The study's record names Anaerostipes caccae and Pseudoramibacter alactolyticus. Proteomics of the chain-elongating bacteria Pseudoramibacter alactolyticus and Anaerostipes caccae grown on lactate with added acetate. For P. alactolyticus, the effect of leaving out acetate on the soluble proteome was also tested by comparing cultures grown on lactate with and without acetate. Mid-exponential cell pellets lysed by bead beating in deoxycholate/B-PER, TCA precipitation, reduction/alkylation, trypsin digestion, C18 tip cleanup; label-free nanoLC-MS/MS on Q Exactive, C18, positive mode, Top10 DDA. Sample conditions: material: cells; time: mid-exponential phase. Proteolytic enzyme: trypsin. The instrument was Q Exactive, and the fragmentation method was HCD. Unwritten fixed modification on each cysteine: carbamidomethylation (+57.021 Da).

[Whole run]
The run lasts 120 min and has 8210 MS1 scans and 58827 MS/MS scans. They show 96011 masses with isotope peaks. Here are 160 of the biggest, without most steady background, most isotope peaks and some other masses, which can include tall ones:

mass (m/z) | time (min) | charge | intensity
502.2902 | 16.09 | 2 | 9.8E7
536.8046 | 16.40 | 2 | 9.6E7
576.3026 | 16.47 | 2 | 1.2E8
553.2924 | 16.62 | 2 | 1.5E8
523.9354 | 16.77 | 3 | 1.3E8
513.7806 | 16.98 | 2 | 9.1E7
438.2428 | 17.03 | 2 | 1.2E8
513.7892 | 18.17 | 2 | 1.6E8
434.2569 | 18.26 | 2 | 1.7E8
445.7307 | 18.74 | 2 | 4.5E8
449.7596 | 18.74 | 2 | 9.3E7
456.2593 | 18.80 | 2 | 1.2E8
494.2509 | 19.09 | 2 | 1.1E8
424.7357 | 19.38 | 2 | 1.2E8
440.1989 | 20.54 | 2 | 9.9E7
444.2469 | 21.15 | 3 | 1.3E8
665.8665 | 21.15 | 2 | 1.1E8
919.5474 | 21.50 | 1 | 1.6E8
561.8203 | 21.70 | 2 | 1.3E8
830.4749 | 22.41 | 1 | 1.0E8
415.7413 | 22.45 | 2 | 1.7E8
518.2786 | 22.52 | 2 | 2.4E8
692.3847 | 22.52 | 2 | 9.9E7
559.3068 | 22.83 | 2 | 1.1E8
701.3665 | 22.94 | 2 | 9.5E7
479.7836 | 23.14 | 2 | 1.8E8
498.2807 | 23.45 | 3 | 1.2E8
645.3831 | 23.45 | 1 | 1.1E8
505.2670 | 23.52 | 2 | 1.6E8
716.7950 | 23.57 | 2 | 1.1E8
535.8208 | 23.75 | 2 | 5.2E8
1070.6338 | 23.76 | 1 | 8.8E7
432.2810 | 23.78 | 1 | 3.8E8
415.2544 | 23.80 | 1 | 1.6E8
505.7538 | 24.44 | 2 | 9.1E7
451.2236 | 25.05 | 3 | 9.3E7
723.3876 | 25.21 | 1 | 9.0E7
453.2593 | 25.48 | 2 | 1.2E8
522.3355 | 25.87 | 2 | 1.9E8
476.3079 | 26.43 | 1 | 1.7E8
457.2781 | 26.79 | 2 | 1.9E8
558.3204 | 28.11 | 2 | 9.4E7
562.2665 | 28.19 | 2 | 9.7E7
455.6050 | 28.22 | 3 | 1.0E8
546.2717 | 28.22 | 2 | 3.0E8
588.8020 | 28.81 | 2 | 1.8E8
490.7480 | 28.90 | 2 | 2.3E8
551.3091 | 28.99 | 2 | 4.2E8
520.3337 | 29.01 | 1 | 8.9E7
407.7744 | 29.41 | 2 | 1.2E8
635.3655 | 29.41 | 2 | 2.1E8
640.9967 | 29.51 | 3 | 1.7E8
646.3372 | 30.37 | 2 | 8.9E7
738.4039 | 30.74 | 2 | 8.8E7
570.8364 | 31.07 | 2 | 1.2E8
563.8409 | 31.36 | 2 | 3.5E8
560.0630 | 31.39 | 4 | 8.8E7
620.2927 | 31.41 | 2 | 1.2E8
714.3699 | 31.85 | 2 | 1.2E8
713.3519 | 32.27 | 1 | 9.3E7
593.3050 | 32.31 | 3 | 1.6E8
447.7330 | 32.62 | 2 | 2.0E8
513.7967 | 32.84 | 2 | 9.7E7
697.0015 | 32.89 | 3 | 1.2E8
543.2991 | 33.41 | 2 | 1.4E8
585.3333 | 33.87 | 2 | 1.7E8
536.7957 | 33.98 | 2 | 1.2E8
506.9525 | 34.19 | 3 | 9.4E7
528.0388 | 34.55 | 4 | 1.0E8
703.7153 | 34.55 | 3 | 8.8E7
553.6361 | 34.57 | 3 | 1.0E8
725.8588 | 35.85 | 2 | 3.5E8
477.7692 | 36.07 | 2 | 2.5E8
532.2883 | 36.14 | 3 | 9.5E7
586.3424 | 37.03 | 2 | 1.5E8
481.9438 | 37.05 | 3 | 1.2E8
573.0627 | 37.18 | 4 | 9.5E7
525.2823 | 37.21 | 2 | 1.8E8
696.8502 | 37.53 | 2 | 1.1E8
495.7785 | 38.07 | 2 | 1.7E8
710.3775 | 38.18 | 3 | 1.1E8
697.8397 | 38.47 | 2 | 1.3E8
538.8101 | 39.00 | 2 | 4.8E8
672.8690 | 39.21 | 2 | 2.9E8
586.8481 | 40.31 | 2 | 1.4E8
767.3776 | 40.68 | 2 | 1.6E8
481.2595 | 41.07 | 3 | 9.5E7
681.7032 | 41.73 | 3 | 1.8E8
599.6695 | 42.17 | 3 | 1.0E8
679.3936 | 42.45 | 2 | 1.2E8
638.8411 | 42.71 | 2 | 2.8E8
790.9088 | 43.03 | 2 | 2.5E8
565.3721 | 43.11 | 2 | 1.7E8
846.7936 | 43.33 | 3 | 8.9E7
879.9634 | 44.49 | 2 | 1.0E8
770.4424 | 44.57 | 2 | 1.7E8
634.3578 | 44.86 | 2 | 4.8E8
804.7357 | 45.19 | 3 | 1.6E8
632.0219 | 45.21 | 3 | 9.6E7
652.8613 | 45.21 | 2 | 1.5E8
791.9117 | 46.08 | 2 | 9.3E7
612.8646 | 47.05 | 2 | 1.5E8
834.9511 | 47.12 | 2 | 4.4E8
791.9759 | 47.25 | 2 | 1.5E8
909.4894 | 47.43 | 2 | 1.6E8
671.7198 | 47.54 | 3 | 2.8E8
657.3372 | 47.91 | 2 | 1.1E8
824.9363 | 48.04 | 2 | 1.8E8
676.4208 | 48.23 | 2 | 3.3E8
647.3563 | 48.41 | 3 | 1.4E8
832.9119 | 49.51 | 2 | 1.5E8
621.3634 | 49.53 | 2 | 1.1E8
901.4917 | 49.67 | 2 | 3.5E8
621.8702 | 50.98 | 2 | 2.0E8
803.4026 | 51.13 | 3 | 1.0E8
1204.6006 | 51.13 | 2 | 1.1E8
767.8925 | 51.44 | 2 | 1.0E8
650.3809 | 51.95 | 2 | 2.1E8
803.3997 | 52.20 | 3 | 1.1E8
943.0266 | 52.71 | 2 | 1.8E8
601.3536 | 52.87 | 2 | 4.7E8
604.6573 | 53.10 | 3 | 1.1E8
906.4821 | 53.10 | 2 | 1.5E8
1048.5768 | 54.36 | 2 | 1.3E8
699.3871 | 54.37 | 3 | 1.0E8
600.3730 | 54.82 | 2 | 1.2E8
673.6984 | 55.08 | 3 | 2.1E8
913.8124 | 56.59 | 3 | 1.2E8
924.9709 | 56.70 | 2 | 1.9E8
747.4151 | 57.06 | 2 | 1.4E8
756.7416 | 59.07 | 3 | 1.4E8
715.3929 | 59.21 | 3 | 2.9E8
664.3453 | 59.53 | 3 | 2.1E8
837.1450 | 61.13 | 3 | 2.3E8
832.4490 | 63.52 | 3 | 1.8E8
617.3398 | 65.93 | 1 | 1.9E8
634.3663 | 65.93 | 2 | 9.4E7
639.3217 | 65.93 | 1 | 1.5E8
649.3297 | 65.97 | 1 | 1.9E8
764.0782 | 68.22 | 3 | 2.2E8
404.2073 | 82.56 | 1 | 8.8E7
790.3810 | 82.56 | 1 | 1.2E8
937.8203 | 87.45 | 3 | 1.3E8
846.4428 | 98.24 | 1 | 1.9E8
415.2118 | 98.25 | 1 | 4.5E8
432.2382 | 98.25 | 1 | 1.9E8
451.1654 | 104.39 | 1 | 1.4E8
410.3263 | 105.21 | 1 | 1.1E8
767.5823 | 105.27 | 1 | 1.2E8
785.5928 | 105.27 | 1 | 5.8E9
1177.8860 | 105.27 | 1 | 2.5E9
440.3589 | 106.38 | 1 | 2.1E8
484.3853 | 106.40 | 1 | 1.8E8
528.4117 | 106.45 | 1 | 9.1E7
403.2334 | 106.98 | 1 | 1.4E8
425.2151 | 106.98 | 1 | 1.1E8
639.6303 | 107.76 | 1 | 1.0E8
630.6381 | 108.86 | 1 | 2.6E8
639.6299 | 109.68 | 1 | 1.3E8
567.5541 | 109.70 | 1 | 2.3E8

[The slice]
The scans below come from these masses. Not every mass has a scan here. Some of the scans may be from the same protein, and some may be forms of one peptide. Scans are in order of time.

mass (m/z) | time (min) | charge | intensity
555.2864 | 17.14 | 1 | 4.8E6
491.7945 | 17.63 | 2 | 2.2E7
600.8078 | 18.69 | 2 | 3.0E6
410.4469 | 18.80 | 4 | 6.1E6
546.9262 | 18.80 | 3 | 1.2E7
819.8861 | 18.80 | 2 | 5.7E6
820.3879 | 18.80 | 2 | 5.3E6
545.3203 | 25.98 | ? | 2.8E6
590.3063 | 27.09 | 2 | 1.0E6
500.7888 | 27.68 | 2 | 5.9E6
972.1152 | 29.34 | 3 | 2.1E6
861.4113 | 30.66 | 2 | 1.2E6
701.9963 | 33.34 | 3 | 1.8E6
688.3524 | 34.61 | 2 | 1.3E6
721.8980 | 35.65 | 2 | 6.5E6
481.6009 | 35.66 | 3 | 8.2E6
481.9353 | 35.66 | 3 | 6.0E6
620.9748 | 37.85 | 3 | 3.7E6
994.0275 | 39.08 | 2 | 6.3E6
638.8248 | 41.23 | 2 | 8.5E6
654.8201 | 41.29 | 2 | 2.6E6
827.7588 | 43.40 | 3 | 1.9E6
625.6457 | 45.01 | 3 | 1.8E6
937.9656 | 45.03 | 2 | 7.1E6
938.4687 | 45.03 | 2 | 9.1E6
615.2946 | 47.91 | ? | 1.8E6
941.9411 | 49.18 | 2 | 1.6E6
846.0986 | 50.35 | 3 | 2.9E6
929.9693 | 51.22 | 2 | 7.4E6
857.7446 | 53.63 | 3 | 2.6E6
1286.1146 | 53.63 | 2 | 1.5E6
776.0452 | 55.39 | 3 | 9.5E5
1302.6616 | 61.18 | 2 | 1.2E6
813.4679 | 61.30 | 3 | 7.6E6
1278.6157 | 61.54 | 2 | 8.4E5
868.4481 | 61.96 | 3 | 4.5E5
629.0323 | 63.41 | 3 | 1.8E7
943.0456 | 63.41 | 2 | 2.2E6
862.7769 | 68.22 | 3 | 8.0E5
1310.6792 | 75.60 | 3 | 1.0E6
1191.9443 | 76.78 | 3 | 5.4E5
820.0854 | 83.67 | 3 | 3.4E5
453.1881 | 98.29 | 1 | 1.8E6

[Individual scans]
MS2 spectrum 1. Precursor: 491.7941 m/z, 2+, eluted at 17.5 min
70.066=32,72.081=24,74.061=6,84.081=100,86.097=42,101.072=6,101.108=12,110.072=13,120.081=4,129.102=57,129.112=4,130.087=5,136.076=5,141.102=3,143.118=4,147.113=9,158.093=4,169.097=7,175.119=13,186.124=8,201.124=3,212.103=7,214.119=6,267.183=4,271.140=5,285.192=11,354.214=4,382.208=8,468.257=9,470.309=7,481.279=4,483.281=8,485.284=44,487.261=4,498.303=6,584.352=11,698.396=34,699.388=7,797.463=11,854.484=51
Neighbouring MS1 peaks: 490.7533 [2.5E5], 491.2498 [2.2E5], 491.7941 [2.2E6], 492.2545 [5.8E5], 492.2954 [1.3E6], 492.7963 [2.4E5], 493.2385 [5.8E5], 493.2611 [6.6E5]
Fragment annotation: y1 = 175.119 | y4 = 485.284 | y5 = 584.352 | y6 = 698.396 | y7 = 797.463 | y8 = 854.484 | b2 = 186.124 | b3 = 285.192 | b5 = 498.303 | y1-NH3 = 158.093 | y4-NH3 = 468.257 | b2-NH3 = 169.097 | b3-H2O = 267.183 | b4-NH3 = 382.208 | b5-NH3 = 481.279 | a1 = 101.108 | a5 = 470.309 | prec-NH3 2+ = 483.281 | internal PN = 212.103 | internal VN = 214.119 | internal GVN = 271.140 | imm. P = 70.066 | imm. V = 72.081 | imm. K-NH3 = 84.081 | imm. R = 129.112
Peptide: KGVNVPNVR [99%]

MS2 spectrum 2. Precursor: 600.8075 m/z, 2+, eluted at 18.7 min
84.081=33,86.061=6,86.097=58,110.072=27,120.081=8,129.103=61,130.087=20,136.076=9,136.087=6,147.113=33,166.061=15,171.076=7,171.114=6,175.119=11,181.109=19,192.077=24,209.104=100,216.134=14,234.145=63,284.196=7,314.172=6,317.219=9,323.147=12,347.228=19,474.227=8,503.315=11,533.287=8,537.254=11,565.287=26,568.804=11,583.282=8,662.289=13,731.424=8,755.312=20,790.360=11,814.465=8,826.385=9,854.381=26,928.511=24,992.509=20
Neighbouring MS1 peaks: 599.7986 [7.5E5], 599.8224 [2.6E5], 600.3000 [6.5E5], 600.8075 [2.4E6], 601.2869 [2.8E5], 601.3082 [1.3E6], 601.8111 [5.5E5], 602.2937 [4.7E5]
Fragment annotation: y1 = 147.113 | y2 = 234.145 | y3 = 347.228 | y5 = 503.315 | y7 = 731.424 | y9 = 992.509 | y10 2+ = 565.287 | b2 = 209.104 | b3 = 323.147 | b7 = 755.312 | b8 = 854.381 | y1-H2O = 129.103 | y1-NH3 = 130.087 | y2-H2O = 216.134 | y8-CH4SO = 814.465 | y9-CH4SO = 928.511 | y10-CH4SO 2+ = 533.287 | a2 = 181.109 | a8 = 826.385 | prec-CH4SO 2+ = 568.804 | imm. K-NH3 = 84.081 | imm. L/I = 86.097 | imm. H = 110.072
Peptide: AHNM[+15.9949]EVGVISK [99%]

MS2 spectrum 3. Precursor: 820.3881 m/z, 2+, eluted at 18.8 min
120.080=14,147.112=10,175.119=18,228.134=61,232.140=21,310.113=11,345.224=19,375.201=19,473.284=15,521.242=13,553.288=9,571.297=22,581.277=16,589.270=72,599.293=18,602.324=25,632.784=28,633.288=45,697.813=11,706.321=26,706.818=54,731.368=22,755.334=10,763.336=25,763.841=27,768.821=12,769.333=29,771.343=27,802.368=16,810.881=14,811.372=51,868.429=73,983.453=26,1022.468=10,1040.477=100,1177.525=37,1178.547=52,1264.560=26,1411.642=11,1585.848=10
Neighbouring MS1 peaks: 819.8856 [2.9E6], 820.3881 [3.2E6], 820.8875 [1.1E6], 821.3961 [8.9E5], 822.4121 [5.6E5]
Fragment annotation: y1 = 175.119 | y2 = 232.140 | y3 = 345.224 | y4 = 473.284 | y5 = 602.324 | y6 = 731.368 | y7 = 868.429 | y8 = 983.453 | y9 = 1040.477 | y10 = 1177.525 | y10 2+ = 589.270 | y11 = 1264.560 | y11 2+ = 632.784 | y12 = 1411.642 | y12 2+ = 706.321 | y13 2+ = 763.336 | b2 = 228.134 | b3 = 375.201 | b5 = 599.293 | b7 = 771.343 | y9-H2O = 1022.468 | y12-NH3 2+ = 697.813 | b5-H2O = 581.277 | a5 = 571.297 | prec-H2O 2+ = 810.881 | prec-NH3 2+ = 811.372 | internal HGD = 310.113 | imm. F = 120.080 | y11 2+ isotope = 633.288 | y12 2+ isotope = 706.818 | y13 2+ isotope = 763.841
Peptide: LNFSHGDHEEQLGR as its M+1 isotope [99%]

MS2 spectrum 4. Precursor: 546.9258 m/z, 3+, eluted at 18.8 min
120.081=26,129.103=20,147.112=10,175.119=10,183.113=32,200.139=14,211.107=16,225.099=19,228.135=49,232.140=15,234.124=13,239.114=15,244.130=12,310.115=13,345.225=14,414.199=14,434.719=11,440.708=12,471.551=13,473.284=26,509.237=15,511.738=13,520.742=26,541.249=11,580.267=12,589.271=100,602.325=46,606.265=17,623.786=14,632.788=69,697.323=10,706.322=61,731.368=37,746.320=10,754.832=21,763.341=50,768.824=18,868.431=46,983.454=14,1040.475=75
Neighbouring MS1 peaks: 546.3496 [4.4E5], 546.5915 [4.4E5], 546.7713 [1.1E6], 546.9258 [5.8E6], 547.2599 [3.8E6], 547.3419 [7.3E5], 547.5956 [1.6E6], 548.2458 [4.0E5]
Fragment annotation: y1 = 175.119 | y2 = 232.140 | y3 = 345.225 | y4 = 473.284 | y5 = 602.325 | y6 = 731.368 | y7 = 868.431 | y7 2+ = 434.719 | y8 = 983.454 | y9 = 1040.475 | y9 2+ = 520.742 | y10 2+ = 589.271 | y11 2+ = 632.788 | y12 2+ = 706.322 | y13 2+ = 763.341 | b2 = 228.135 | y9-H2O 2+ = 511.738 | y10-H2O 2+ = 580.267 | y11-H2O 2+ = 623.786 | y12-H2O 2+ = 697.323 | y13-NH3 2+ = 754.832 | b2-NH3 = 211.107 | a2 = 200.139 | prec-NH3 3+ = 541.249 | internal SH = 225.099 | internal HGD = 310.115 | imm. F = 120.081
Peptide: LNFSHGDHEEQLGR [99%]

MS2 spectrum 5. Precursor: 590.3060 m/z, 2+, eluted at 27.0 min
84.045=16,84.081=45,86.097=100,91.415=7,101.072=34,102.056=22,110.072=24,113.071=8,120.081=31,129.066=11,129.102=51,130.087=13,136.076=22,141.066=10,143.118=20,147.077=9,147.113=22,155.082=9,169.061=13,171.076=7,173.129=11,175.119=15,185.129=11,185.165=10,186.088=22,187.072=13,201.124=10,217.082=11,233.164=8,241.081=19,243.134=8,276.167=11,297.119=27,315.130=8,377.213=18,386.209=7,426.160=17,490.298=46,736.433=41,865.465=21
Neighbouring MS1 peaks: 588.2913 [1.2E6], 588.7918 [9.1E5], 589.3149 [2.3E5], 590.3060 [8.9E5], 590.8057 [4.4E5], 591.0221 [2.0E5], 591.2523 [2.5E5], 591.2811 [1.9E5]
Fragment annotation: y1 = 175.119 | y2 = 276.167 | y3 = 377.213 | y4 = 490.298 | y6 = 736.433 | b2 = 187.072 | b3 = 315.130 | b2-H2O = 169.061 | b3-H2O = 297.119 | b4-H2O = 426.160 | a1 = 102.056 | internal GQ = 186.088 | imm. E-H2O = 84.045 | imm. L/I = 86.097 | imm. Q = 101.072 | imm. F = 120.081
Peptide: EGQEFVLTTR [99%]

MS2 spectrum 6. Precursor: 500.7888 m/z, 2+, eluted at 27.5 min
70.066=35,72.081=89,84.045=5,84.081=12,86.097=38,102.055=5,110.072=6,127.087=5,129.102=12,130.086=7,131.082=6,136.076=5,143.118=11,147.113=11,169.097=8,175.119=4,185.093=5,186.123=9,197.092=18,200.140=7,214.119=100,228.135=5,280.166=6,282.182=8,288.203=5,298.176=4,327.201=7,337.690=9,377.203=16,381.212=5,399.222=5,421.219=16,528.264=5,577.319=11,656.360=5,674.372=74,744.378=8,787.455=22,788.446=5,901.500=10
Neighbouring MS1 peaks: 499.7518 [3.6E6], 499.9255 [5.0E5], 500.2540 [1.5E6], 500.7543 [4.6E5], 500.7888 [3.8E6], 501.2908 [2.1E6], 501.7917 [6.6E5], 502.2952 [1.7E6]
Fragment annotation: y1 = 147.113 | y3 = 377.203 | y5 = 577.319 | y6 = 674.372 | y6 2+ = 337.690 | y7 = 787.455 | y8 = 901.500 | b2 = 214.119 | b3 = 327.201 | y1-H2O = 129.102 | y1-NH3 = 130.086 | y6-H2O = 656.360 | b2-NH3 = 197.092 | a2 = 186.123 | internal PS = 185.093 | internal NL-CO = 200.140 | internal NL = 228.135 | internal LPS-H2O = 280.166 | internal LPS = 298.176 | internal PSIT = 399.222 | internal PSITE = 528.264 | imm. P = 70.066 | imm. V = 72.081 | imm. E-H2O = 84.045 | imm. K-NH3 = 84.081 | imm. L/I = 86.097 | imm. E = 102.055
Peptide: VNLPSITEK [99%]

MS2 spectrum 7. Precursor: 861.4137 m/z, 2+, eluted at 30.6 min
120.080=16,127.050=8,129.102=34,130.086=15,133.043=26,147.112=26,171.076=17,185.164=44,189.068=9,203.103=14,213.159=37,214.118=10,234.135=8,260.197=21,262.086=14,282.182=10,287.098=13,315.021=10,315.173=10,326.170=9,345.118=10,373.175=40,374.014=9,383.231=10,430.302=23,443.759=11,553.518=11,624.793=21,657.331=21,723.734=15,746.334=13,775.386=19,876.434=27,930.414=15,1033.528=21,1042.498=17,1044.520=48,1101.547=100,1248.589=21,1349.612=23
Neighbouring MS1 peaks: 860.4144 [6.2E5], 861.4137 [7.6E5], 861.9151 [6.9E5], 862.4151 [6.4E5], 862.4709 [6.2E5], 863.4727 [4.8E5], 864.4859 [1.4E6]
Fragment annotation: y1 = 147.112 | y2 = 260.197 | y4 = 430.302 | y7 = 775.386 | y8 = 876.434 | y10 = 1044.520 | y11 = 1101.547 | y12 = 1248.589 | y12 2+ = 624.793 | y13 = 1349.612 | b2 = 213.159 | y1-H2O = 129.102 | y1-NH3 = 130.086 | y14-H2O 2+ = 746.334 | a2 = 185.164 | internal CT = 262.086 | imm. C(cam) = 133.043
Peptide: IVCTM[+15.9949]GPATDDDAVLK [99%]

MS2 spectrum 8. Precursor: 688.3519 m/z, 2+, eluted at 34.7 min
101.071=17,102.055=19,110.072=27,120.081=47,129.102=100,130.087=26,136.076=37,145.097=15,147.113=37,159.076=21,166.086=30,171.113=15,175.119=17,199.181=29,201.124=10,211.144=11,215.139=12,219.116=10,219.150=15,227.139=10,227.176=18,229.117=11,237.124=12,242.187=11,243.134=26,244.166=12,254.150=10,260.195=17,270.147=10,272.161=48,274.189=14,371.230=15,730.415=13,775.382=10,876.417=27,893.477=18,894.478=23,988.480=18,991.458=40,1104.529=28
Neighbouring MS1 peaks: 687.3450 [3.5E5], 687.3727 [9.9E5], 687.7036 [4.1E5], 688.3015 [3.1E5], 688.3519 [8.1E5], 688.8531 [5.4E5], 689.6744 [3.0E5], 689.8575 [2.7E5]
Fragment annotation: y1 = 147.113 | y2 = 260.195 | y7 = 775.382 | y8 = 876.417 | y9 = 991.458 | y10 = 1104.529 | b2 = 159.076 | b3 = 272.161 | y1-H2O = 129.102 | y1-NH3 = 130.087 | y2-H2O = 242.187 | y3-H2O = 371.230 | b3-H2O = 254.150 | a3 = 244.166 | imm. E = 102.055
Peptide: TGLLDTDGDVELK [99%]

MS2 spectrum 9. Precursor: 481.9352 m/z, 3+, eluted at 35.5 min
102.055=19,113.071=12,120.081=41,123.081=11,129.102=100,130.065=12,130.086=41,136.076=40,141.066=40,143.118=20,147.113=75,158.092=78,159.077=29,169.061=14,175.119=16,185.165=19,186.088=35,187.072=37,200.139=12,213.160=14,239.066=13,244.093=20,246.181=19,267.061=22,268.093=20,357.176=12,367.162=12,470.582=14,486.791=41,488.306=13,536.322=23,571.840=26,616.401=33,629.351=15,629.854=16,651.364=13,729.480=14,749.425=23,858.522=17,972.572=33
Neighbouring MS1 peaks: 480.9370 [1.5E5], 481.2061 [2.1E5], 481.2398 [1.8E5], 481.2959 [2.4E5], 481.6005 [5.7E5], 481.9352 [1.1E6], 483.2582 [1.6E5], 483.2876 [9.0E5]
Fragment annotation: y1 = 147.113 | y2 = 246.181 | y4 = 488.306 | y5 = 616.401 | y6 = 729.480 | y7 = 858.522 | y8 = 972.572 | y8 2+ = 486.791 | y9 2+ = 536.322 | y10 2+ = 571.840 | y11 2+ = 629.351 | b2 = 186.088 | y1-H2O = 129.102 | y1-NH3 = 130.086 | b2-NH3 = 169.061 | a2 = 158.092 | internal AD-CO = 159.077 | internal IV-CO = 185.165 | internal AD = 187.072 | internal IV = 213.160 | internal NE = 244.093 | internal NEI = 357.176 | imm. E = 102.055 | y11 2+ isotope = 629.854
Peptide: NADAVNEIKEIVK as its M+1 isotope [99%]

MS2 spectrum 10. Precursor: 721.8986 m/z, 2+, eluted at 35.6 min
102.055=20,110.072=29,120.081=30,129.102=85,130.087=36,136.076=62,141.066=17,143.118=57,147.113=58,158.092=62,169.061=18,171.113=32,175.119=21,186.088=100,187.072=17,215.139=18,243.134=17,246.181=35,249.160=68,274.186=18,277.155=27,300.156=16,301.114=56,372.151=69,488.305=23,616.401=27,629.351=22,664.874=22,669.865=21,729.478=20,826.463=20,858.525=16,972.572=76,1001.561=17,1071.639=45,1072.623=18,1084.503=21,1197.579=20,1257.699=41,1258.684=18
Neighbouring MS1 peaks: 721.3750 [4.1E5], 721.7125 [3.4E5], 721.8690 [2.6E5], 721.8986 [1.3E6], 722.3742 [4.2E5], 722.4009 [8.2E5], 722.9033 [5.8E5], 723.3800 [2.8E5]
Fragment annotation: y1 = 147.113 | y2 = 246.181 | y4 = 488.305 | y5 = 616.401 | y6 = 729.478 | y7 = 858.525 | y8 = 972.572 | y9 = 1071.639 | y11 = 1257.699 | y11 2+ = 629.351 | y12 2+ = 664.874 | b2 = 186.088 | b3 = 301.114 | b4 = 372.151 | y1-H2O = 129.102 | y1-NH3 = 130.087 | b2-NH3 = 169.061 | a2 = 158.092 | internal AV-CO = 143.118 | internal AV = 171.113 | internal AD = 187.072 | internal EI-CO = 215.139 | internal EI = 243.134 | imm. E = 102.055
Peptide: NADAVNEIKEIVK [99%]

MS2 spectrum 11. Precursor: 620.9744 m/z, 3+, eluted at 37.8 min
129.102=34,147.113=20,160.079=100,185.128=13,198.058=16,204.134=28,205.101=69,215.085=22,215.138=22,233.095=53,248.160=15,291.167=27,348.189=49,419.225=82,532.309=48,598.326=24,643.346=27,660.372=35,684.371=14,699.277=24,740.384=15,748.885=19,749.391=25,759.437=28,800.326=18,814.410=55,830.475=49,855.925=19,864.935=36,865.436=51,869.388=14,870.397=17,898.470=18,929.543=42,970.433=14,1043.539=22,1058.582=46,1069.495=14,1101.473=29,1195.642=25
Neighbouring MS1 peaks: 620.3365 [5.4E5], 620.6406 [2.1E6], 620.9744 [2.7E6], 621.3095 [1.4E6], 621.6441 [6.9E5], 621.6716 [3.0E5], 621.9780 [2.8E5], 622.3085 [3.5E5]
Fragment annotation: y1 = 147.113 | y2 = 204.134 | y3 = 291.167 | y4 = 348.189 | y5 = 419.225 | y6 = 532.309 | y7 = 660.372 | y8 = 759.437 | y9 = 830.475 | y10 = 929.543 | y11 = 1058.582 | y12 = 1195.642 | y12 2+ = 598.326 | y14 2+ = 684.371 | y15 2+ = 748.885 | y16 2+ = 814.410 | y17 2+ = 864.935 | b2 = 233.095 | b10 = 1101.473 | y1-H2O = 129.102 | y7-NH3 = 643.346 | y17-H2O 2+ = 855.925 | b2-H2O = 215.085 | a2 = 205.101 | internal IA = 185.128 | y15 2+ isotope = 749.391 | y17 2+ isotope = 865.436
Peptide: MTMETAHEVAVQIAGSGK as its M+1 isotope [90%]

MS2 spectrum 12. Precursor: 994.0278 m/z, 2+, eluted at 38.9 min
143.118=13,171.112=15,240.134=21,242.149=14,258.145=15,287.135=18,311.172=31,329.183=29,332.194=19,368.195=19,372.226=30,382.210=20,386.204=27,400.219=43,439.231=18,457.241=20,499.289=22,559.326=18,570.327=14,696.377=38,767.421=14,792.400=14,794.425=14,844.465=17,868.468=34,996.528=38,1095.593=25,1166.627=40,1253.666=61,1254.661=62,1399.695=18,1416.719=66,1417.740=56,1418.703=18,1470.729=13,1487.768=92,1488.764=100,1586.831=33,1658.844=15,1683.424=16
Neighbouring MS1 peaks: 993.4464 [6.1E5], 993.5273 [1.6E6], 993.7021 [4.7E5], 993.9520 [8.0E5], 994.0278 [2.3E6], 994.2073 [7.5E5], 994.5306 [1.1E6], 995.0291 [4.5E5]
Fragment annotation: y3 = 332.194 | y5 = 559.326 | y6 = 696.377 | y7 = 767.421 | y8 = 868.468 | y9 = 996.528 | y10 = 1095.593 | y11 = 1166.627 | y12 = 1253.666 | y13 = 1416.719 | y14 = 1487.768 | y15 = 1586.831 | b2 = 171.112 | b3 = 258.145 | b4 = 329.183 | b5 = 400.219 | b6 = 499.289 | b7 = 570.327 | y13-NH3 = 1399.695 | y14-NH3 = 1470.729 | b3-H2O = 240.134 | b4-H2O = 311.172 | b5-H2O = 382.210 | a2 = 143.118 | a5 = 372.226 | internal AAV = 242.149 | internal SAVQ = 386.204 | y12 isotope = 1254.661 | y14 isotope = 1488.764
Peptide: GISAAVAYSAVQTAHNINAK as its M+1 isotope [99%]

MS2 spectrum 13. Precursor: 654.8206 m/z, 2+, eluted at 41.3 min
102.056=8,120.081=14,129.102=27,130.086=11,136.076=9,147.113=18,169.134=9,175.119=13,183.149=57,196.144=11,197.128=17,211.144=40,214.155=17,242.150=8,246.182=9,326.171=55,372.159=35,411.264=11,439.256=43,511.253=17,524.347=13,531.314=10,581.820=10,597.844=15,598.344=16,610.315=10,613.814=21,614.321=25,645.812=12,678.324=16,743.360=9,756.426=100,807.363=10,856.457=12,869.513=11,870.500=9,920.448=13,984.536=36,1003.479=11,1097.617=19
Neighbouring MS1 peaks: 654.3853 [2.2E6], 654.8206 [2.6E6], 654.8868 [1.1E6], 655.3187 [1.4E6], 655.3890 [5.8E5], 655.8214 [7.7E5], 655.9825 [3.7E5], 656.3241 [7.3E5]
Fragment annotation: y1 = 175.119 | y6 = 678.324 | y7 = 807.363 | y8 = 920.448 | b2 = 242.150 | y6-CH4SO = 614.321 | y8-CH4SO = 856.457 | b3-NH3 = 372.159 | a2 = 214.155 | prec-H2O 2+ = 645.812 | imm. E = 102.056
Peptide: QLM[+15.9949]LEGM[+15.9949]DIAR [99%]
Looks chimeric with: LPIDIPQGVEVK (2+), giving y1 = 147.113 | b2 = 211.144 | y2 = 246.182 | b4 = 439.256 | y5 = 531.314 | y7 = 756.426 | y8 = 869.513 | y9 = 984.536 | y10 = 1097.617

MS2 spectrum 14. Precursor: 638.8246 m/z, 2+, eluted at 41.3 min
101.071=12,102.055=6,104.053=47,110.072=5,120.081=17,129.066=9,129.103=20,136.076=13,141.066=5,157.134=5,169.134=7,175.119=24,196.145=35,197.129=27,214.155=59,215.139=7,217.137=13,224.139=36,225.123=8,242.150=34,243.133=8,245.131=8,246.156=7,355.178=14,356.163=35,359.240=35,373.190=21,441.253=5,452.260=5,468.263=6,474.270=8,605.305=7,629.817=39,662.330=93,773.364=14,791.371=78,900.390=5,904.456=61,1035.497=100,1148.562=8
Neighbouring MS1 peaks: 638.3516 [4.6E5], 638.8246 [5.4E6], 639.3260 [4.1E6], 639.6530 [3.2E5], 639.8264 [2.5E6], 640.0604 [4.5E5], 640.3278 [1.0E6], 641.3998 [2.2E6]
Fragment annotation: y1 = 175.119 | y2 = 246.156 | y3 = 359.240 | y4 = 474.270 | y5 = 605.305 | y6 = 662.330 | y7 = 791.371 | y8 = 904.456 | y9 = 1035.497 | b2 = 242.150 | b3 = 373.190 | y7-H2O = 773.364 | b2-H2O = 224.139 | b2-NH3 = 225.123 | b3-H2O = 355.178 | b3-NH3 = 356.163 | b4-H2O = 468.263 | b8-H2O = 900.390 | a1 = 101.071 | a2 = 214.155 | prec-H2O 2+ = 629.817 | internal LE-CO = 215.139 | internal LM-CO = 217.137 | internal LE = 243.133 | internal LM = 245.131 | imm. E = 102.055 | imm. M = 104.053
Peptide: QLMLEGMDIAR [99%]

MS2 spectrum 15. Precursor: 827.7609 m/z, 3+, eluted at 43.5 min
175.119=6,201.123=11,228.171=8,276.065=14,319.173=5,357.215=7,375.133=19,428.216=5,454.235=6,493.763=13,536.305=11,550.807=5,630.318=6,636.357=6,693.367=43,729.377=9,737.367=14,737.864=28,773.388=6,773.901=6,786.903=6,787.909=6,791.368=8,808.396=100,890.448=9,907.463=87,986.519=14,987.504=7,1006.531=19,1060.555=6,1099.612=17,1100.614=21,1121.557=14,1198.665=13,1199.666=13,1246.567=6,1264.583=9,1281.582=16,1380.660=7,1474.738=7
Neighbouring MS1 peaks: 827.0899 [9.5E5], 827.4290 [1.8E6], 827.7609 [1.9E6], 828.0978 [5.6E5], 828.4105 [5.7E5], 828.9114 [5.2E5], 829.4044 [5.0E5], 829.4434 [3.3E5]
Fragment annotation: y1 = 175.119 | y3 = 319.173 | y7 = 693.367 | y8 = 808.396 | y9 = 907.463 | y9 2+ = 454.235 | y10 = 1006.531 | y11 = 1121.557 | y12 = 1281.582 | y13 = 1380.660 | b2 = 228.171 | b3 = 357.215 | b9 = 986.519 | b9 2+ = 493.763 | b10 = 1099.612 | b11 = 1198.665 | b13 2+ = 737.367 | b14 2+ = 786.903 | y8-NH3 = 791.368 | y9-NH3 = 890.448 | internal CD = 276.065 | internal VCD = 375.133 | b13 2+ isotope = 737.864 | b10 isotope = 1100.614 | b11 isotope = 1199.666
Peptide: VKEIKDGTDIVCDVVN[+0.9840]GGFLGSR as its M+2 isotope [90%]

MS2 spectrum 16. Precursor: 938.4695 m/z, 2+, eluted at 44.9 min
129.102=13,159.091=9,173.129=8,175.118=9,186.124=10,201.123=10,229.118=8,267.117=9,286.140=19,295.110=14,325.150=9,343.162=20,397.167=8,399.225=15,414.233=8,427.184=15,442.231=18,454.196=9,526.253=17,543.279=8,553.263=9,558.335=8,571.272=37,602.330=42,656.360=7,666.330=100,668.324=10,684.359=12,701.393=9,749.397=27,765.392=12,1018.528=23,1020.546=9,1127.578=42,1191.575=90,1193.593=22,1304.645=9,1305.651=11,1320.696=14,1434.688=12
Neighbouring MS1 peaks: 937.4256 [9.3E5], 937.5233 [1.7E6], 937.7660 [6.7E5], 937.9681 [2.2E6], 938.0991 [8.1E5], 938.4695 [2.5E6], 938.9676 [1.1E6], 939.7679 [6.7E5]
Fragment annotation: y5 = 666.330 | y6 = 765.392 | y10 = 1191.575 | y11 = 1304.645 | b3 = 286.140 | b4 = 343.162 | b5 = 442.231 | b6 = 571.272 | b7 = 684.359 | y1-H2O = 129.102 | y5-CH4SO = 602.330 | y10-CH4SO = 1127.578 | b4-H2O = 325.150 | b6-H2O = 553.263 | a5 = 414.233 | a6 = 543.279 | a7 = 656.360 | internal DL-CO = 201.123 | internal DL = 229.118 | internal FM[+15.9949]-CO = 267.117 | internal FM[+15.9949] = 295.110 | internal LGVE = 399.225 | internal PAEE = 427.184 | internal PAEEV = 526.253 | y11 isotope = 1305.651
Peptide: GDLGVEIPAEEVPFM[+15.9949]QK as its M+1 isotope [85%]

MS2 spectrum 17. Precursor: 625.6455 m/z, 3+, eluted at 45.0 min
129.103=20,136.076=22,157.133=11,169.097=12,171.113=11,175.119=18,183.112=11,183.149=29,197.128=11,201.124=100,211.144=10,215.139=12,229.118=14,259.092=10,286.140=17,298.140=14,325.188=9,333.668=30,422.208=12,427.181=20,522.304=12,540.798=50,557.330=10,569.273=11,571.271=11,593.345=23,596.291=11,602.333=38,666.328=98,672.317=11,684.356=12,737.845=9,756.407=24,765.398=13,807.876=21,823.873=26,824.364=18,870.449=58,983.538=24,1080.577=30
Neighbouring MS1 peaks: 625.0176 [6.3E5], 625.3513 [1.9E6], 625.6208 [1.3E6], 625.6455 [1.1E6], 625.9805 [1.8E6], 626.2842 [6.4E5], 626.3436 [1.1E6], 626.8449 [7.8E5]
Fragment annotation: y3 = 422.208 | y4 = 569.273 | y5 = 666.328 | y5 2+ = 333.668 | y6 = 765.398 | y10 2+ = 596.291 | b3 = 286.140 | b6 = 571.271 | b7 = 684.356 | y1-H2O = 129.103 | y5-CH4SO = 602.333 | internal PAE = 298.140 | internal PAEE = 427.181
Peptide: GDLGVEIPAEEVPFM[+15.9949]QK [90%]

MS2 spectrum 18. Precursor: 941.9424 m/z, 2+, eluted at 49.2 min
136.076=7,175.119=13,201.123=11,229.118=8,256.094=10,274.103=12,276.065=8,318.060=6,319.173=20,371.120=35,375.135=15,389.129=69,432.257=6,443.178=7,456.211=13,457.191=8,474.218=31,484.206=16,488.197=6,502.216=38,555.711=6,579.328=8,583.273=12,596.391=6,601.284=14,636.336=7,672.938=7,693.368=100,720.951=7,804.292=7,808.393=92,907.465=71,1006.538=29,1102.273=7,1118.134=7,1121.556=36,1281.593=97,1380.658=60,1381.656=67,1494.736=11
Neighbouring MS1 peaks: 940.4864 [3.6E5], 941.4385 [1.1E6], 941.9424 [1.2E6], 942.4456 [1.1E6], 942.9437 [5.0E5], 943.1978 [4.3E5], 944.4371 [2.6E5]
Fragment annotation: y1 = 175.119 | y3 = 319.173 | y4 = 432.257 | y5 = 579.328 | y7 = 693.368 | y8 = 808.393 | y9 = 907.465 | y10 = 1006.538 | y11 = 1121.556 | y12 = 1281.593 | y13 = 1380.658 | b3 = 274.103 | b4 = 389.129 | b5 = 502.216 | b6 = 601.284 | b3-H2O = 256.094 | b4-H2O = 371.120 | b5-H2O = 484.206 | b6-H2O = 583.273 | a5 = 474.218 | internal DI-CO = 201.123 | internal DI = 229.118 | internal CD = 276.065 | internal VCD = 375.135 | y13 isotope = 1381.656
Peptide: DGTDIVCDVVN[+0.9840]GGFLGSR as its M+1 isotope [90%]

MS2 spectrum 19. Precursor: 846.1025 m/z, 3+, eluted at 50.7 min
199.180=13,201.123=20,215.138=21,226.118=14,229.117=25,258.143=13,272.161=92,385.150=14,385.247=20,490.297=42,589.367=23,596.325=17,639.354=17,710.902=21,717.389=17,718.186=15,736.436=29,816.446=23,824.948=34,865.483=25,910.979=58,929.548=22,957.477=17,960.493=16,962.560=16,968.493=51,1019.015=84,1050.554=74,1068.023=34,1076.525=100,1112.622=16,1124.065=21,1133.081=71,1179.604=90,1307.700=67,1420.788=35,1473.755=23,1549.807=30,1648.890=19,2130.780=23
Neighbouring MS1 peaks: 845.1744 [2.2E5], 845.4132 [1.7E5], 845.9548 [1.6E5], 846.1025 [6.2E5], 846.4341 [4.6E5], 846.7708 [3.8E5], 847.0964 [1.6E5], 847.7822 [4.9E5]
Relative to scan 8, the neutral mass is about 1160.60 Da heavier. Shared peaks include scan 8's b3. Shifted by that mass: scan 8's y1 to 1307.700 (y11 here), y2 to 1420.788 (y12 here).
Fragment annotation: y4 = 490.297 | y5 = 589.367 | y6 = 736.436 | y7 = 865.483 | y9 = 1050.554 | y10 = 1179.604 | y11 = 1307.700 | y12 = 1420.788 | y12 2+ = 710.902 | y13 = 1549.807 | y14 = 1648.890 | y14 2+ = 824.948 | y16 2+ = 910.979 | y17 2+ = 968.493 | y18 2+ = 1019.015 | y19 2+ = 1076.525 | y20 2+ = 1133.081 | b3 = 272.161 | b4 = 385.247 | y14-NH3 2+ = 816.446 | y19-NH3 2+ = 1068.023 | y20-H2O 2+ = 1124.065 | internal LD-CO = 201.123 | internal LT = 215.138 | internal LD = 229.117 | internal KE = 258.143
Peptide: TGLLDTDGDVELKEGQEFVLTTR [99%]

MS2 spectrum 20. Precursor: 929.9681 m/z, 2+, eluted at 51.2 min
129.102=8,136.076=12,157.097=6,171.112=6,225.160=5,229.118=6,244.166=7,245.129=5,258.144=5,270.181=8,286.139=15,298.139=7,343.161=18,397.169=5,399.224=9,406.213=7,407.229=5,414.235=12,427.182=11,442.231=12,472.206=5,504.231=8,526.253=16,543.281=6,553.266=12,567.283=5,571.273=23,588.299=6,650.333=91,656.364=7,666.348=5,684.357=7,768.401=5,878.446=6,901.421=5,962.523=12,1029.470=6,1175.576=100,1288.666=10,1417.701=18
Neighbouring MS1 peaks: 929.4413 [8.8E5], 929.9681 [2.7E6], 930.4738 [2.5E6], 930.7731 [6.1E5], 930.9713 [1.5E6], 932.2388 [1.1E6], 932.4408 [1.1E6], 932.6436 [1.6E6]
Compared with scan 17, the neutral mass is about 15.99 Da lighter. The peaks in common include that scan's b3, b6 and b7. Shifted by that mass, divided by the ion's charge: scan 17's y3 to 406.213, y5 to 650.333, y10 2+ to 588.299.
Fragment annotation: y3 = 406.213 | y5 = 650.333 | y7 = 878.446 | y10 = 1175.576 | y10 2+ = 588.299 | y11 = 1288.666 | y12 = 1417.701 | b3 = 286.139 | b4 = 343.161 | b5 = 442.231 | b6 = 571.273 | b7 = 684.357 | y1-H2O = 129.102 | b6-H2O = 553.266 | b7-H2O = 666.348 | a3 = 258.144 | a5 = 414.235 | a6 = 543.281 | a7 = 656.364 | internal GV = 157.097 | internal LG = 171.112 | internal DL = 229.118 | internal PF = 245.129 | internal LGV = 270.181 | internal PAE = 298.139 | internal LGVE = 399.224 | internal PAEE = 427.182 | internal PFMQ = 504.231 | internal PAEEV = 526.253
Peptide: GDLGVEIPAEEVPFMQK [99%]

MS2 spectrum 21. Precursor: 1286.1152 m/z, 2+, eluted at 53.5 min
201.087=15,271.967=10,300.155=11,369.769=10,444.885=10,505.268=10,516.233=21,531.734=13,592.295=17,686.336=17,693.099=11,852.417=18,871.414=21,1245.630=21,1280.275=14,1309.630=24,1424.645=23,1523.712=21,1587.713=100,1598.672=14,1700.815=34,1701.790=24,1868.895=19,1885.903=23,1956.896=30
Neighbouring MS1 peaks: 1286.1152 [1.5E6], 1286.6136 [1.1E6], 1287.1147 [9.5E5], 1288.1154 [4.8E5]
Fragment annotation: y5 = 505.268 | y6 = 592.295 | y8 = 852.417 | y13 = 1309.630 | y14 = 1424.645 | y15 = 1587.713 | y16 = 1700.815 | y18 = 1885.903 | y19 = 1956.896 | b2 = 201.087 | b3 = 300.155 | b5 = 516.233 | b7 = 686.336 | b9 = 871.414 | y13-CH4SO = 1245.630 | y18-NH3 = 1868.895 | b17-H2O = 1701.790
Peptide: AEVTDVANAIYDGTDAIM[+15.9949]LSGETAK [99%]

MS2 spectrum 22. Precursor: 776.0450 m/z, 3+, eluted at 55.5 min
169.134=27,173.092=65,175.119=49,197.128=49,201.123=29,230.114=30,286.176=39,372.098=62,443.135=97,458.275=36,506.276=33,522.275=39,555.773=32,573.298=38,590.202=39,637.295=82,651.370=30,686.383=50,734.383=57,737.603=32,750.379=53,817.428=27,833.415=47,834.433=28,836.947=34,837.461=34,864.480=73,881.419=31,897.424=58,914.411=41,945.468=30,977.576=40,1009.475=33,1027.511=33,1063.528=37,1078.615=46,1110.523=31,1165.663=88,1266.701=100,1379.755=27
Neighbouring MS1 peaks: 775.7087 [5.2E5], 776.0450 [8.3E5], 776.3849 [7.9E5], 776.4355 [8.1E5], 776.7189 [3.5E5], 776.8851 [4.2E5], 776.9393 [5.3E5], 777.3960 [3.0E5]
Fragment annotation: y1 = 175.119 | y4 = 522.275 | y5 = 637.295 | y6 = 750.379 | y7 = 881.419 | y8 = 1009.475 | y9 = 1110.523 | y5-CH4SO = 573.298 | y6-CH4SO = 686.383 | b3-NH3 = 372.098 | b4-NH3 = 443.135 | b5-NH3 = 590.202 | b8-NH3 = 914.411
Peptide: CNNAFKPVITATQMLDSM[+15.9949]IR [85%]
Looks chimeric with: TALTSTINVYDILK (2+), giving b2 = 173.092 | b3 = 286.176 | y5 = 651.370 | y7 = 864.480 | y9 = 1078.615

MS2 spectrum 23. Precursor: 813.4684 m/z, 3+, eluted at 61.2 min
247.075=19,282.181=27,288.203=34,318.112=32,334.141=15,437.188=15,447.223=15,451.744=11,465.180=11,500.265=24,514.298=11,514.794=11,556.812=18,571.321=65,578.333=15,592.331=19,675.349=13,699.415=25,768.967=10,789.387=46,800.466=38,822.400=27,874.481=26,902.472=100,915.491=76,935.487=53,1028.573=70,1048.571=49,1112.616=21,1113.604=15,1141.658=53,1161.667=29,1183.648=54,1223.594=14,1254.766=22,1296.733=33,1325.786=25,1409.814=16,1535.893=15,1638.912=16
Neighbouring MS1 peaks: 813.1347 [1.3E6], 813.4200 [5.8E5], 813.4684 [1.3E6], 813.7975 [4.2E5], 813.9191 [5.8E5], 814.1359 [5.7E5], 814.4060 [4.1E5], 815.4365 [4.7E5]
Fragment annotation: y2 = 288.203 | y4 = 514.298 | y5 = 571.321 | y6 = 699.415 | y7 = 800.466 | y8 = 915.491 | y9 = 1028.573 | y9 2+ = 514.794 | y10 = 1141.658 | y11 = 1254.766 | y12 = 1325.786 | y14 = 1535.893 | b5 = 675.349 | b6 = 789.387 | b7 = 902.472 | b7 2+ = 451.744 | b8 2+ = 500.265 | b9 = 1112.616 | b9 2+ = 556.812 | b10 = 1183.648 | b10 2+ = 592.331 | b11 = 1296.733 | b12 = 1409.814 | a7 = 874.481 | internal PIA = 282.181
Peptide: FREELNIPIAILLDTKGPEIR as its M+1 isotope [99%]

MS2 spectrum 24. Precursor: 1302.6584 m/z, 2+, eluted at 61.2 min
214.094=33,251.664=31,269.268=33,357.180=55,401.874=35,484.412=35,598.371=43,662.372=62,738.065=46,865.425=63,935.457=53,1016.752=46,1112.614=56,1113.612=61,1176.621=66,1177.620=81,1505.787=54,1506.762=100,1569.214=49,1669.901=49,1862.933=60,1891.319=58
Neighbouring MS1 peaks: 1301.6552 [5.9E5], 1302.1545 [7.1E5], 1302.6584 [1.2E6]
Fragment annotation: y6 = 662.372 | y9 = 935.457 | y11 = 1176.621 | y14 = 1505.787 | y17 = 1862.933 | b3 = 357.180 | y6-CH4SO = 598.371 | y11-CH4SO = 1112.614 | y16-CH4SO = 1669.901 | y11-CH4SO isotope = 1113.612 | y11 isotope = 1177.620
Peptide: IENVEGVEN[+0.9840]IESIIQASDGIM[+15.9949]VAR as its M+1 isotope [40%]; or IENVEGVENIESIIQASDGIM[+15.9949]VAR as its M+2 isotope [35%]; or IENVEGVENIESIIQ[+0.9840]ASDGIM[+15.9949]VAR as its M+1 isotope [15%]
Deamidation and a 13C precursor both add about 1 Da.

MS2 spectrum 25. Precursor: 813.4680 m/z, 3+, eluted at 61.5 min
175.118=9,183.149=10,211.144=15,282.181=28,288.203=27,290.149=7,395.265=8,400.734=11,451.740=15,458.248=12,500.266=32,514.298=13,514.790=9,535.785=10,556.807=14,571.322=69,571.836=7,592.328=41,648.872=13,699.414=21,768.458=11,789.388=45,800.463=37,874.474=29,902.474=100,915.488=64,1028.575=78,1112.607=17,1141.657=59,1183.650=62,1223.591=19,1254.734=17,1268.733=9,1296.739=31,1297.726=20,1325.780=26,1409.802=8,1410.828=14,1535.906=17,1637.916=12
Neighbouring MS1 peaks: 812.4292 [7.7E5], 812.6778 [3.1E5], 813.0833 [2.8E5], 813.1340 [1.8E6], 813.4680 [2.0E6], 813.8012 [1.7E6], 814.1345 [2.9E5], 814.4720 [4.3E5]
Fragment annotation: y1 = 175.118 | y2 = 288.203 | y4 = 514.298 | y5 = 571.322 | y6 = 699.414 | y7 = 800.463 | y7 2+ = 400.734 | y8 = 915.488 | y8 2+ = 458.248 | y9 = 1028.575 | y9 2+ = 514.790 | y10 = 1141.657 | y11 = 1254.734 | y12 = 1325.780 | y14 = 1535.906 | y14 2+ = 768.458 | b6 = 789.388 | b7 = 902.474 | b7 2+ = 451.740 | b8 2+ = 500.266 | b9 = 1112.607 | b9 2+ = 556.807 | b10 = 1183.650 | b10 2+ = 592.328 | b11 = 1296.739 | b11 2+ = 648.872 | b12 = 1409.802 | b14 = 1637.916 | a7 = 874.474 | a11 = 1268.733 | internal IP-CO = 183.149 | internal IP = 211.144 | internal PIA = 282.181 | internal IPIA = 395.265
Peptide: FREELNIPIAILLDTKGPEIR as its M+1 isotope [99%]

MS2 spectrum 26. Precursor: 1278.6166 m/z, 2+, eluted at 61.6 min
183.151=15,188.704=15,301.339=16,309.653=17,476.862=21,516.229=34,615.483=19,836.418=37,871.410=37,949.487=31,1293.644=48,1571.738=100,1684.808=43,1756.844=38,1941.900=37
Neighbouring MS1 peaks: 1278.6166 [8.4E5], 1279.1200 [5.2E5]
Fragment annotation: y8 = 836.418 | y9 = 949.487 | y13 = 1293.644 | y15 = 1571.738 | y16 = 1684.808 | b5 = 516.229 | b9 = 871.410
Peptide: AEVTDVANAIYDGTDAIMLSGETAK as its M+1 isotope [90%]

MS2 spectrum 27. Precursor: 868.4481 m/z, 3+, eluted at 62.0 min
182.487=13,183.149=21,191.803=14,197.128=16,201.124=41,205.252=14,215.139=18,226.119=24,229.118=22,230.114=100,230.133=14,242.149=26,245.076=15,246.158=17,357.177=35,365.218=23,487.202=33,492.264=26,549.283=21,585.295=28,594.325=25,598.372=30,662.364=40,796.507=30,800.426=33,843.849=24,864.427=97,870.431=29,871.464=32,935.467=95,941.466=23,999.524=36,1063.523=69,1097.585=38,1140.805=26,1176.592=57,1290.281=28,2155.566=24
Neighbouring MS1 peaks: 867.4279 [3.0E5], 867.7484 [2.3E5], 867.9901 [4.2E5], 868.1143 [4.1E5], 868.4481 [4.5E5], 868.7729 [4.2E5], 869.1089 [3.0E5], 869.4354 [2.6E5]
Fragment annotation: y2 = 246.158 | y4 = 492.264 | y6 = 662.364 | y8 = 864.427 | y9 = 935.467 | y10 = 1063.523 | y11 = 1176.592 | b3 = 357.177 | b5 = 585.295 | b8 = 870.431 | y6-CH4SO = 598.372 | y8-CH4SO = 800.426 | y9-CH4SO = 871.464 | y10-CH4SO = 999.524 | a2 = 215.139 | internal SI = 201.124 | internal VE = 229.118 | internal IQ = 242.149
Peptide: IENVEGVENIESIIQASDGIM[+15.9949]VAR as its M+1 isotope [90%]

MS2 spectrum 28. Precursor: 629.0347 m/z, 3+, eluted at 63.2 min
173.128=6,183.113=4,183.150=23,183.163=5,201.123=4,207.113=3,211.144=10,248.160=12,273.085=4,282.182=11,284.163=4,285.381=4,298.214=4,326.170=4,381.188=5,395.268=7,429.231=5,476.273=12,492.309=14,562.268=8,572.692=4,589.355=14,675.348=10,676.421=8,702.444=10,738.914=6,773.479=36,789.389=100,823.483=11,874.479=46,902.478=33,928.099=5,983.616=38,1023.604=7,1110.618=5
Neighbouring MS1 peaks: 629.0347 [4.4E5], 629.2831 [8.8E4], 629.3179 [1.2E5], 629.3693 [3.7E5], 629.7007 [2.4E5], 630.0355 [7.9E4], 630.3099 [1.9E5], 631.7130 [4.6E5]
Fragment annotation: y2 = 248.160 | y4 = 476.273 | y5 = 589.355 | y6 = 702.444 | y7 = 773.479 | y9 = 983.616 | y9 2+ = 492.309 | b4 = 562.268 | b5 = 675.348 | b6 = 789.389 | b7 = 902.478 | a7 = 874.479 | internal IP-CO = 183.150 | internal IP = 211.144 | internal PIA = 282.182 | internal IAI = 298.214 | internal IPIA = 395.268
Peptide: FREELNIPIAILLDTK [99%]

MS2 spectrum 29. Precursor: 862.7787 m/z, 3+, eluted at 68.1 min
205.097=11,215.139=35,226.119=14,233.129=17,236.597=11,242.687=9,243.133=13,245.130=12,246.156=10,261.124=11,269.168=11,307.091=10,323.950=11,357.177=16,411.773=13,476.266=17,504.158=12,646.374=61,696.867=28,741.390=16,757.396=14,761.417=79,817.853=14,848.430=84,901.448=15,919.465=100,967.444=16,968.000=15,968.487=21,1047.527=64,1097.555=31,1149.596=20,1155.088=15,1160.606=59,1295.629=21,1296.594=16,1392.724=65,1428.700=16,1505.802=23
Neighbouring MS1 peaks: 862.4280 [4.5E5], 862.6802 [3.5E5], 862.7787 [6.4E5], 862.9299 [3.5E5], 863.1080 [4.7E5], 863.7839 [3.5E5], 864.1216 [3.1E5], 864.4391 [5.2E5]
Fragment annotation: y2 = 246.156 | y4 = 476.266 | y6 = 646.374 | y8 = 848.430 | y9 = 919.465 | y10 = 1047.527 | y11 = 1160.606 | b2 = 243.133 | b3 = 357.177 | b7 = 741.390 | b10 = 1097.555 | y9-H2O = 901.448 | b9-NH3 = 967.444 | b12-H2O = 1295.629 | b12-NH3 = 1296.594 | a2 = 215.139 | internal IM = 245.130
Peptide: IENVEGVENIESIIQASDGIMVAR [90%]

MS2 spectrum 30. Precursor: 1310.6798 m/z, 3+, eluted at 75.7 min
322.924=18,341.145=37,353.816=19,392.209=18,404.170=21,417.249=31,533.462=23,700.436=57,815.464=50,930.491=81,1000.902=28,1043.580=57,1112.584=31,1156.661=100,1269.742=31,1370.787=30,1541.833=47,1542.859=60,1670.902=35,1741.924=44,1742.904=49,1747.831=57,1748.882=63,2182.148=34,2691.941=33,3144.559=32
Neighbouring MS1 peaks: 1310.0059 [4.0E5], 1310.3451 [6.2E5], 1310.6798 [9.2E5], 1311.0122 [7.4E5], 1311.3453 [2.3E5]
Fragment annotation: y3 = 417.249 | y6 = 700.436 | y7 = 815.464 | y8 = 930.491 | y9 = 1043.580 | y10 = 1156.661 | y11 = 1269.742 | y12 = 1370.787 | y14 = 1541.833 | y15 = 1670.902 | y16 = 1741.924 | b11 = 1112.584 | y32-H2O 2+ = 1748.882 | internal PQD = 341.145
Peptide: DIKGNDSIVGITYEELPQDVAEGNTILIDDGLIELR as its M+2 isotope [85%]

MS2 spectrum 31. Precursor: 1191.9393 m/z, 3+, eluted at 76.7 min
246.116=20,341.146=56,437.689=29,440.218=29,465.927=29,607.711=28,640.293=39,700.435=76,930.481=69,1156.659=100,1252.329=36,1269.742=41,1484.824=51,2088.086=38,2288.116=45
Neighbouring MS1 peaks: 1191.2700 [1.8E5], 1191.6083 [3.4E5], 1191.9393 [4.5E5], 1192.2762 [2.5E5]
Fragment annotation: y6 = 700.435 | y8 = 930.481 | y10 = 1156.659 | y11 = 1269.742 | y13 = 1484.824 | internal PQD = 341.146 | internal PQDVAE = 640.293
Peptide: GN[+0.9840]DSIVGITYEELPQDVAEGNTILIDDGLIELR as its M+1 isotope [30%]; or GNDSIVGITYEELPQDVAEGNTILIDDGLIELR as its M+2 isotope [20%]; or GNDSIVGITYEELPQ[+0.9840]DVAEGNTILIDDGLIELR as its M+1 isotope [5%]; or GNDSIVGITYEELPQDVAEGN[+0.9840]TILIDDGLIELR as its M+1 isotope [5%]
Deamidation and a 13C precursor both add about 1 Da.

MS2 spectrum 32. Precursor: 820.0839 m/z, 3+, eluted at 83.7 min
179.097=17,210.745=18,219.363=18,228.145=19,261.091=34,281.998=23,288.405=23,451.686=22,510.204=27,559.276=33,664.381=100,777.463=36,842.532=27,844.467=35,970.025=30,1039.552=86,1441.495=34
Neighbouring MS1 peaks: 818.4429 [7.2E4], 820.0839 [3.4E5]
Fragment annotation: y6 = 664.381 | y7 = 777.463 | y9 = 1039.552 | b5 = 559.276
Peptide: DKSDIEFGLENGIDFIAASFIR as its M+1 isotope [55%]; or DKSDIEFGLEN[+0.9840]GIDFIAASFIR [5%]
Deamidation and a 13C precursor both add about 1 Da.

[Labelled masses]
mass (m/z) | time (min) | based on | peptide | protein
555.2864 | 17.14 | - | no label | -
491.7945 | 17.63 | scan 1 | KGVNVPNVR | pyk
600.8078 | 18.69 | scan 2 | AHNM[+15.9949]EVGVISK | pyk
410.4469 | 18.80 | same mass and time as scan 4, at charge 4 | LNFSHGDHEEQLGR | pyk
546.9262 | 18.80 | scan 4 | LNFSHGDHEEQLGR | pyk
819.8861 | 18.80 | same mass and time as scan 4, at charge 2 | LNFSHGDHEEQLGR | pyk
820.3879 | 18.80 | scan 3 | LNFSHGDHEEQLGR as its M+1 isotope | pyk
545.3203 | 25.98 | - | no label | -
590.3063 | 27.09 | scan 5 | EGQEFVLTTR | pyk
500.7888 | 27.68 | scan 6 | VNLPSITEK | pyk
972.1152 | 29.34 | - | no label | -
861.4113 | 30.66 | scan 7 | IVCTM[+15.9949]GPATDDDAVLK | pyk
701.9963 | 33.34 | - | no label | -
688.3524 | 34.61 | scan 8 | TGLLDTDGDVELK | pyk
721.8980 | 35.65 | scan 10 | NADAVNEIKEIVK | pyk
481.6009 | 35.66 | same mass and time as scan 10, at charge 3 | NADAVNEIKEIVK | pyk
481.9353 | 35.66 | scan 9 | NADAVNEIKEIVK as its M+1 isotope | pyk
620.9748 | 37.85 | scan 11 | MTMETAHEVAVQIAGSGK as its M+1 isotope | PTS system mannose-specific EIIAB component (B0MJ13)
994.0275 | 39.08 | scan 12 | GISAAVAYSAVQTAHNINAK as its M+1 isotope | pyk
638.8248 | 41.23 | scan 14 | QLMLEGMDIAR | pyk
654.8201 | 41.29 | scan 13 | QLM[+15.9949]LEGM[+15.9949]DIAR | pyk
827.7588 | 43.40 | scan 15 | VKEIKDGTDIVCDVVN[+0.9840]GGFLGSR as its M+2 isotope | pyk
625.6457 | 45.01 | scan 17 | GDLGVEIPAEEVPFM[+15.9949]QK | pyk
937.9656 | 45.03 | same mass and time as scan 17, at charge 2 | GDLGVEIPAEEVPFM[+15.9949]QK | pyk
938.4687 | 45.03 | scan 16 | GDLGVEIPAEEVPFM[+15.9949]QK as its M+1 isotope | pyk
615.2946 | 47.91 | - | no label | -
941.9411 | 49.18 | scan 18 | DGTDIVCDVVN[+0.9840]GGFLGSR as its M+1 isotope | pyk
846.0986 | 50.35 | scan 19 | TGLLDTDGDVELKEGQEFVLTTR | pyk
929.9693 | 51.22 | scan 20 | GDLGVEIPAEEVPFMQK | pyk
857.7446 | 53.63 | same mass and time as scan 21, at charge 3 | AEVTDVANAIYDGTDAIM[+15.9949]LSGETAK | pyk
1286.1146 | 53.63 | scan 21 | AEVTDVANAIYDGTDAIM[+15.9949]LSGETAK | pyk
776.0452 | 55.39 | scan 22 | CNNAFKPVITATQMLDSM[+15.9949]IR | pyk
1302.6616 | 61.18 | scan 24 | IENVEGVEN[+0.9840]IESIIQASDGIM[+15.9949]VAR as its M+1 isotope (uncertain) | pyk
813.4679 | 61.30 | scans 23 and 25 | FREELNIPIAILLDTKGPEIR as its M+1 isotope | pyk
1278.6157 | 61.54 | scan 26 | AEVTDVANAIYDGTDAIMLSGETAK as its M+1 isotope | pyk
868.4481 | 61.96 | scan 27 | IENVEGVENIESIIQASDGIM[+15.9949]VAR as its M+1 isotope | pyk
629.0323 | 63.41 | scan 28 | FREELNIPIAILLDTK | pyk
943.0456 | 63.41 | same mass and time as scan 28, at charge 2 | FREELNIPIAILLDTK | pyk
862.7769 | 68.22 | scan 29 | IENVEGVENIESIIQASDGIMVAR | pyk
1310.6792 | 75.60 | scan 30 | DIKGNDSIVGITYEELPQDVAEGNTILIDDGLIELR as its M+2 isotope | pyk
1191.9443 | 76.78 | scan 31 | GN[+0.9840]DSIVGITYEELPQDVAEGNTILIDDGLIELR as its M+1 isotope (only a guess) | pyk, if the peptide is right
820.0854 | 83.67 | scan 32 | DKSDIEFGLENGIDFIAASFIR as its M+1 isotope (uncertain) | pyk, if the peptide is right
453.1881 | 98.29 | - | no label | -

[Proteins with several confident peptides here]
- Scans 1, 2, 3, 4, 5, 6, 7, 8, 9, 10, 12, 13, 14, 15, 16, 17, 18, 19, 20, 21, 22, 23, 24, 25, 26, 27, 28, 29 and 30: 20 peptides of Pyruvate kinase (pyk, B0M9Z8, Anaerostipes caccae). These scans cover residues 14-54, 61-181, 204-268, 274-293, 300-324 and 361-380 of its 483 residues. Scans 31 and 32 may belong here too.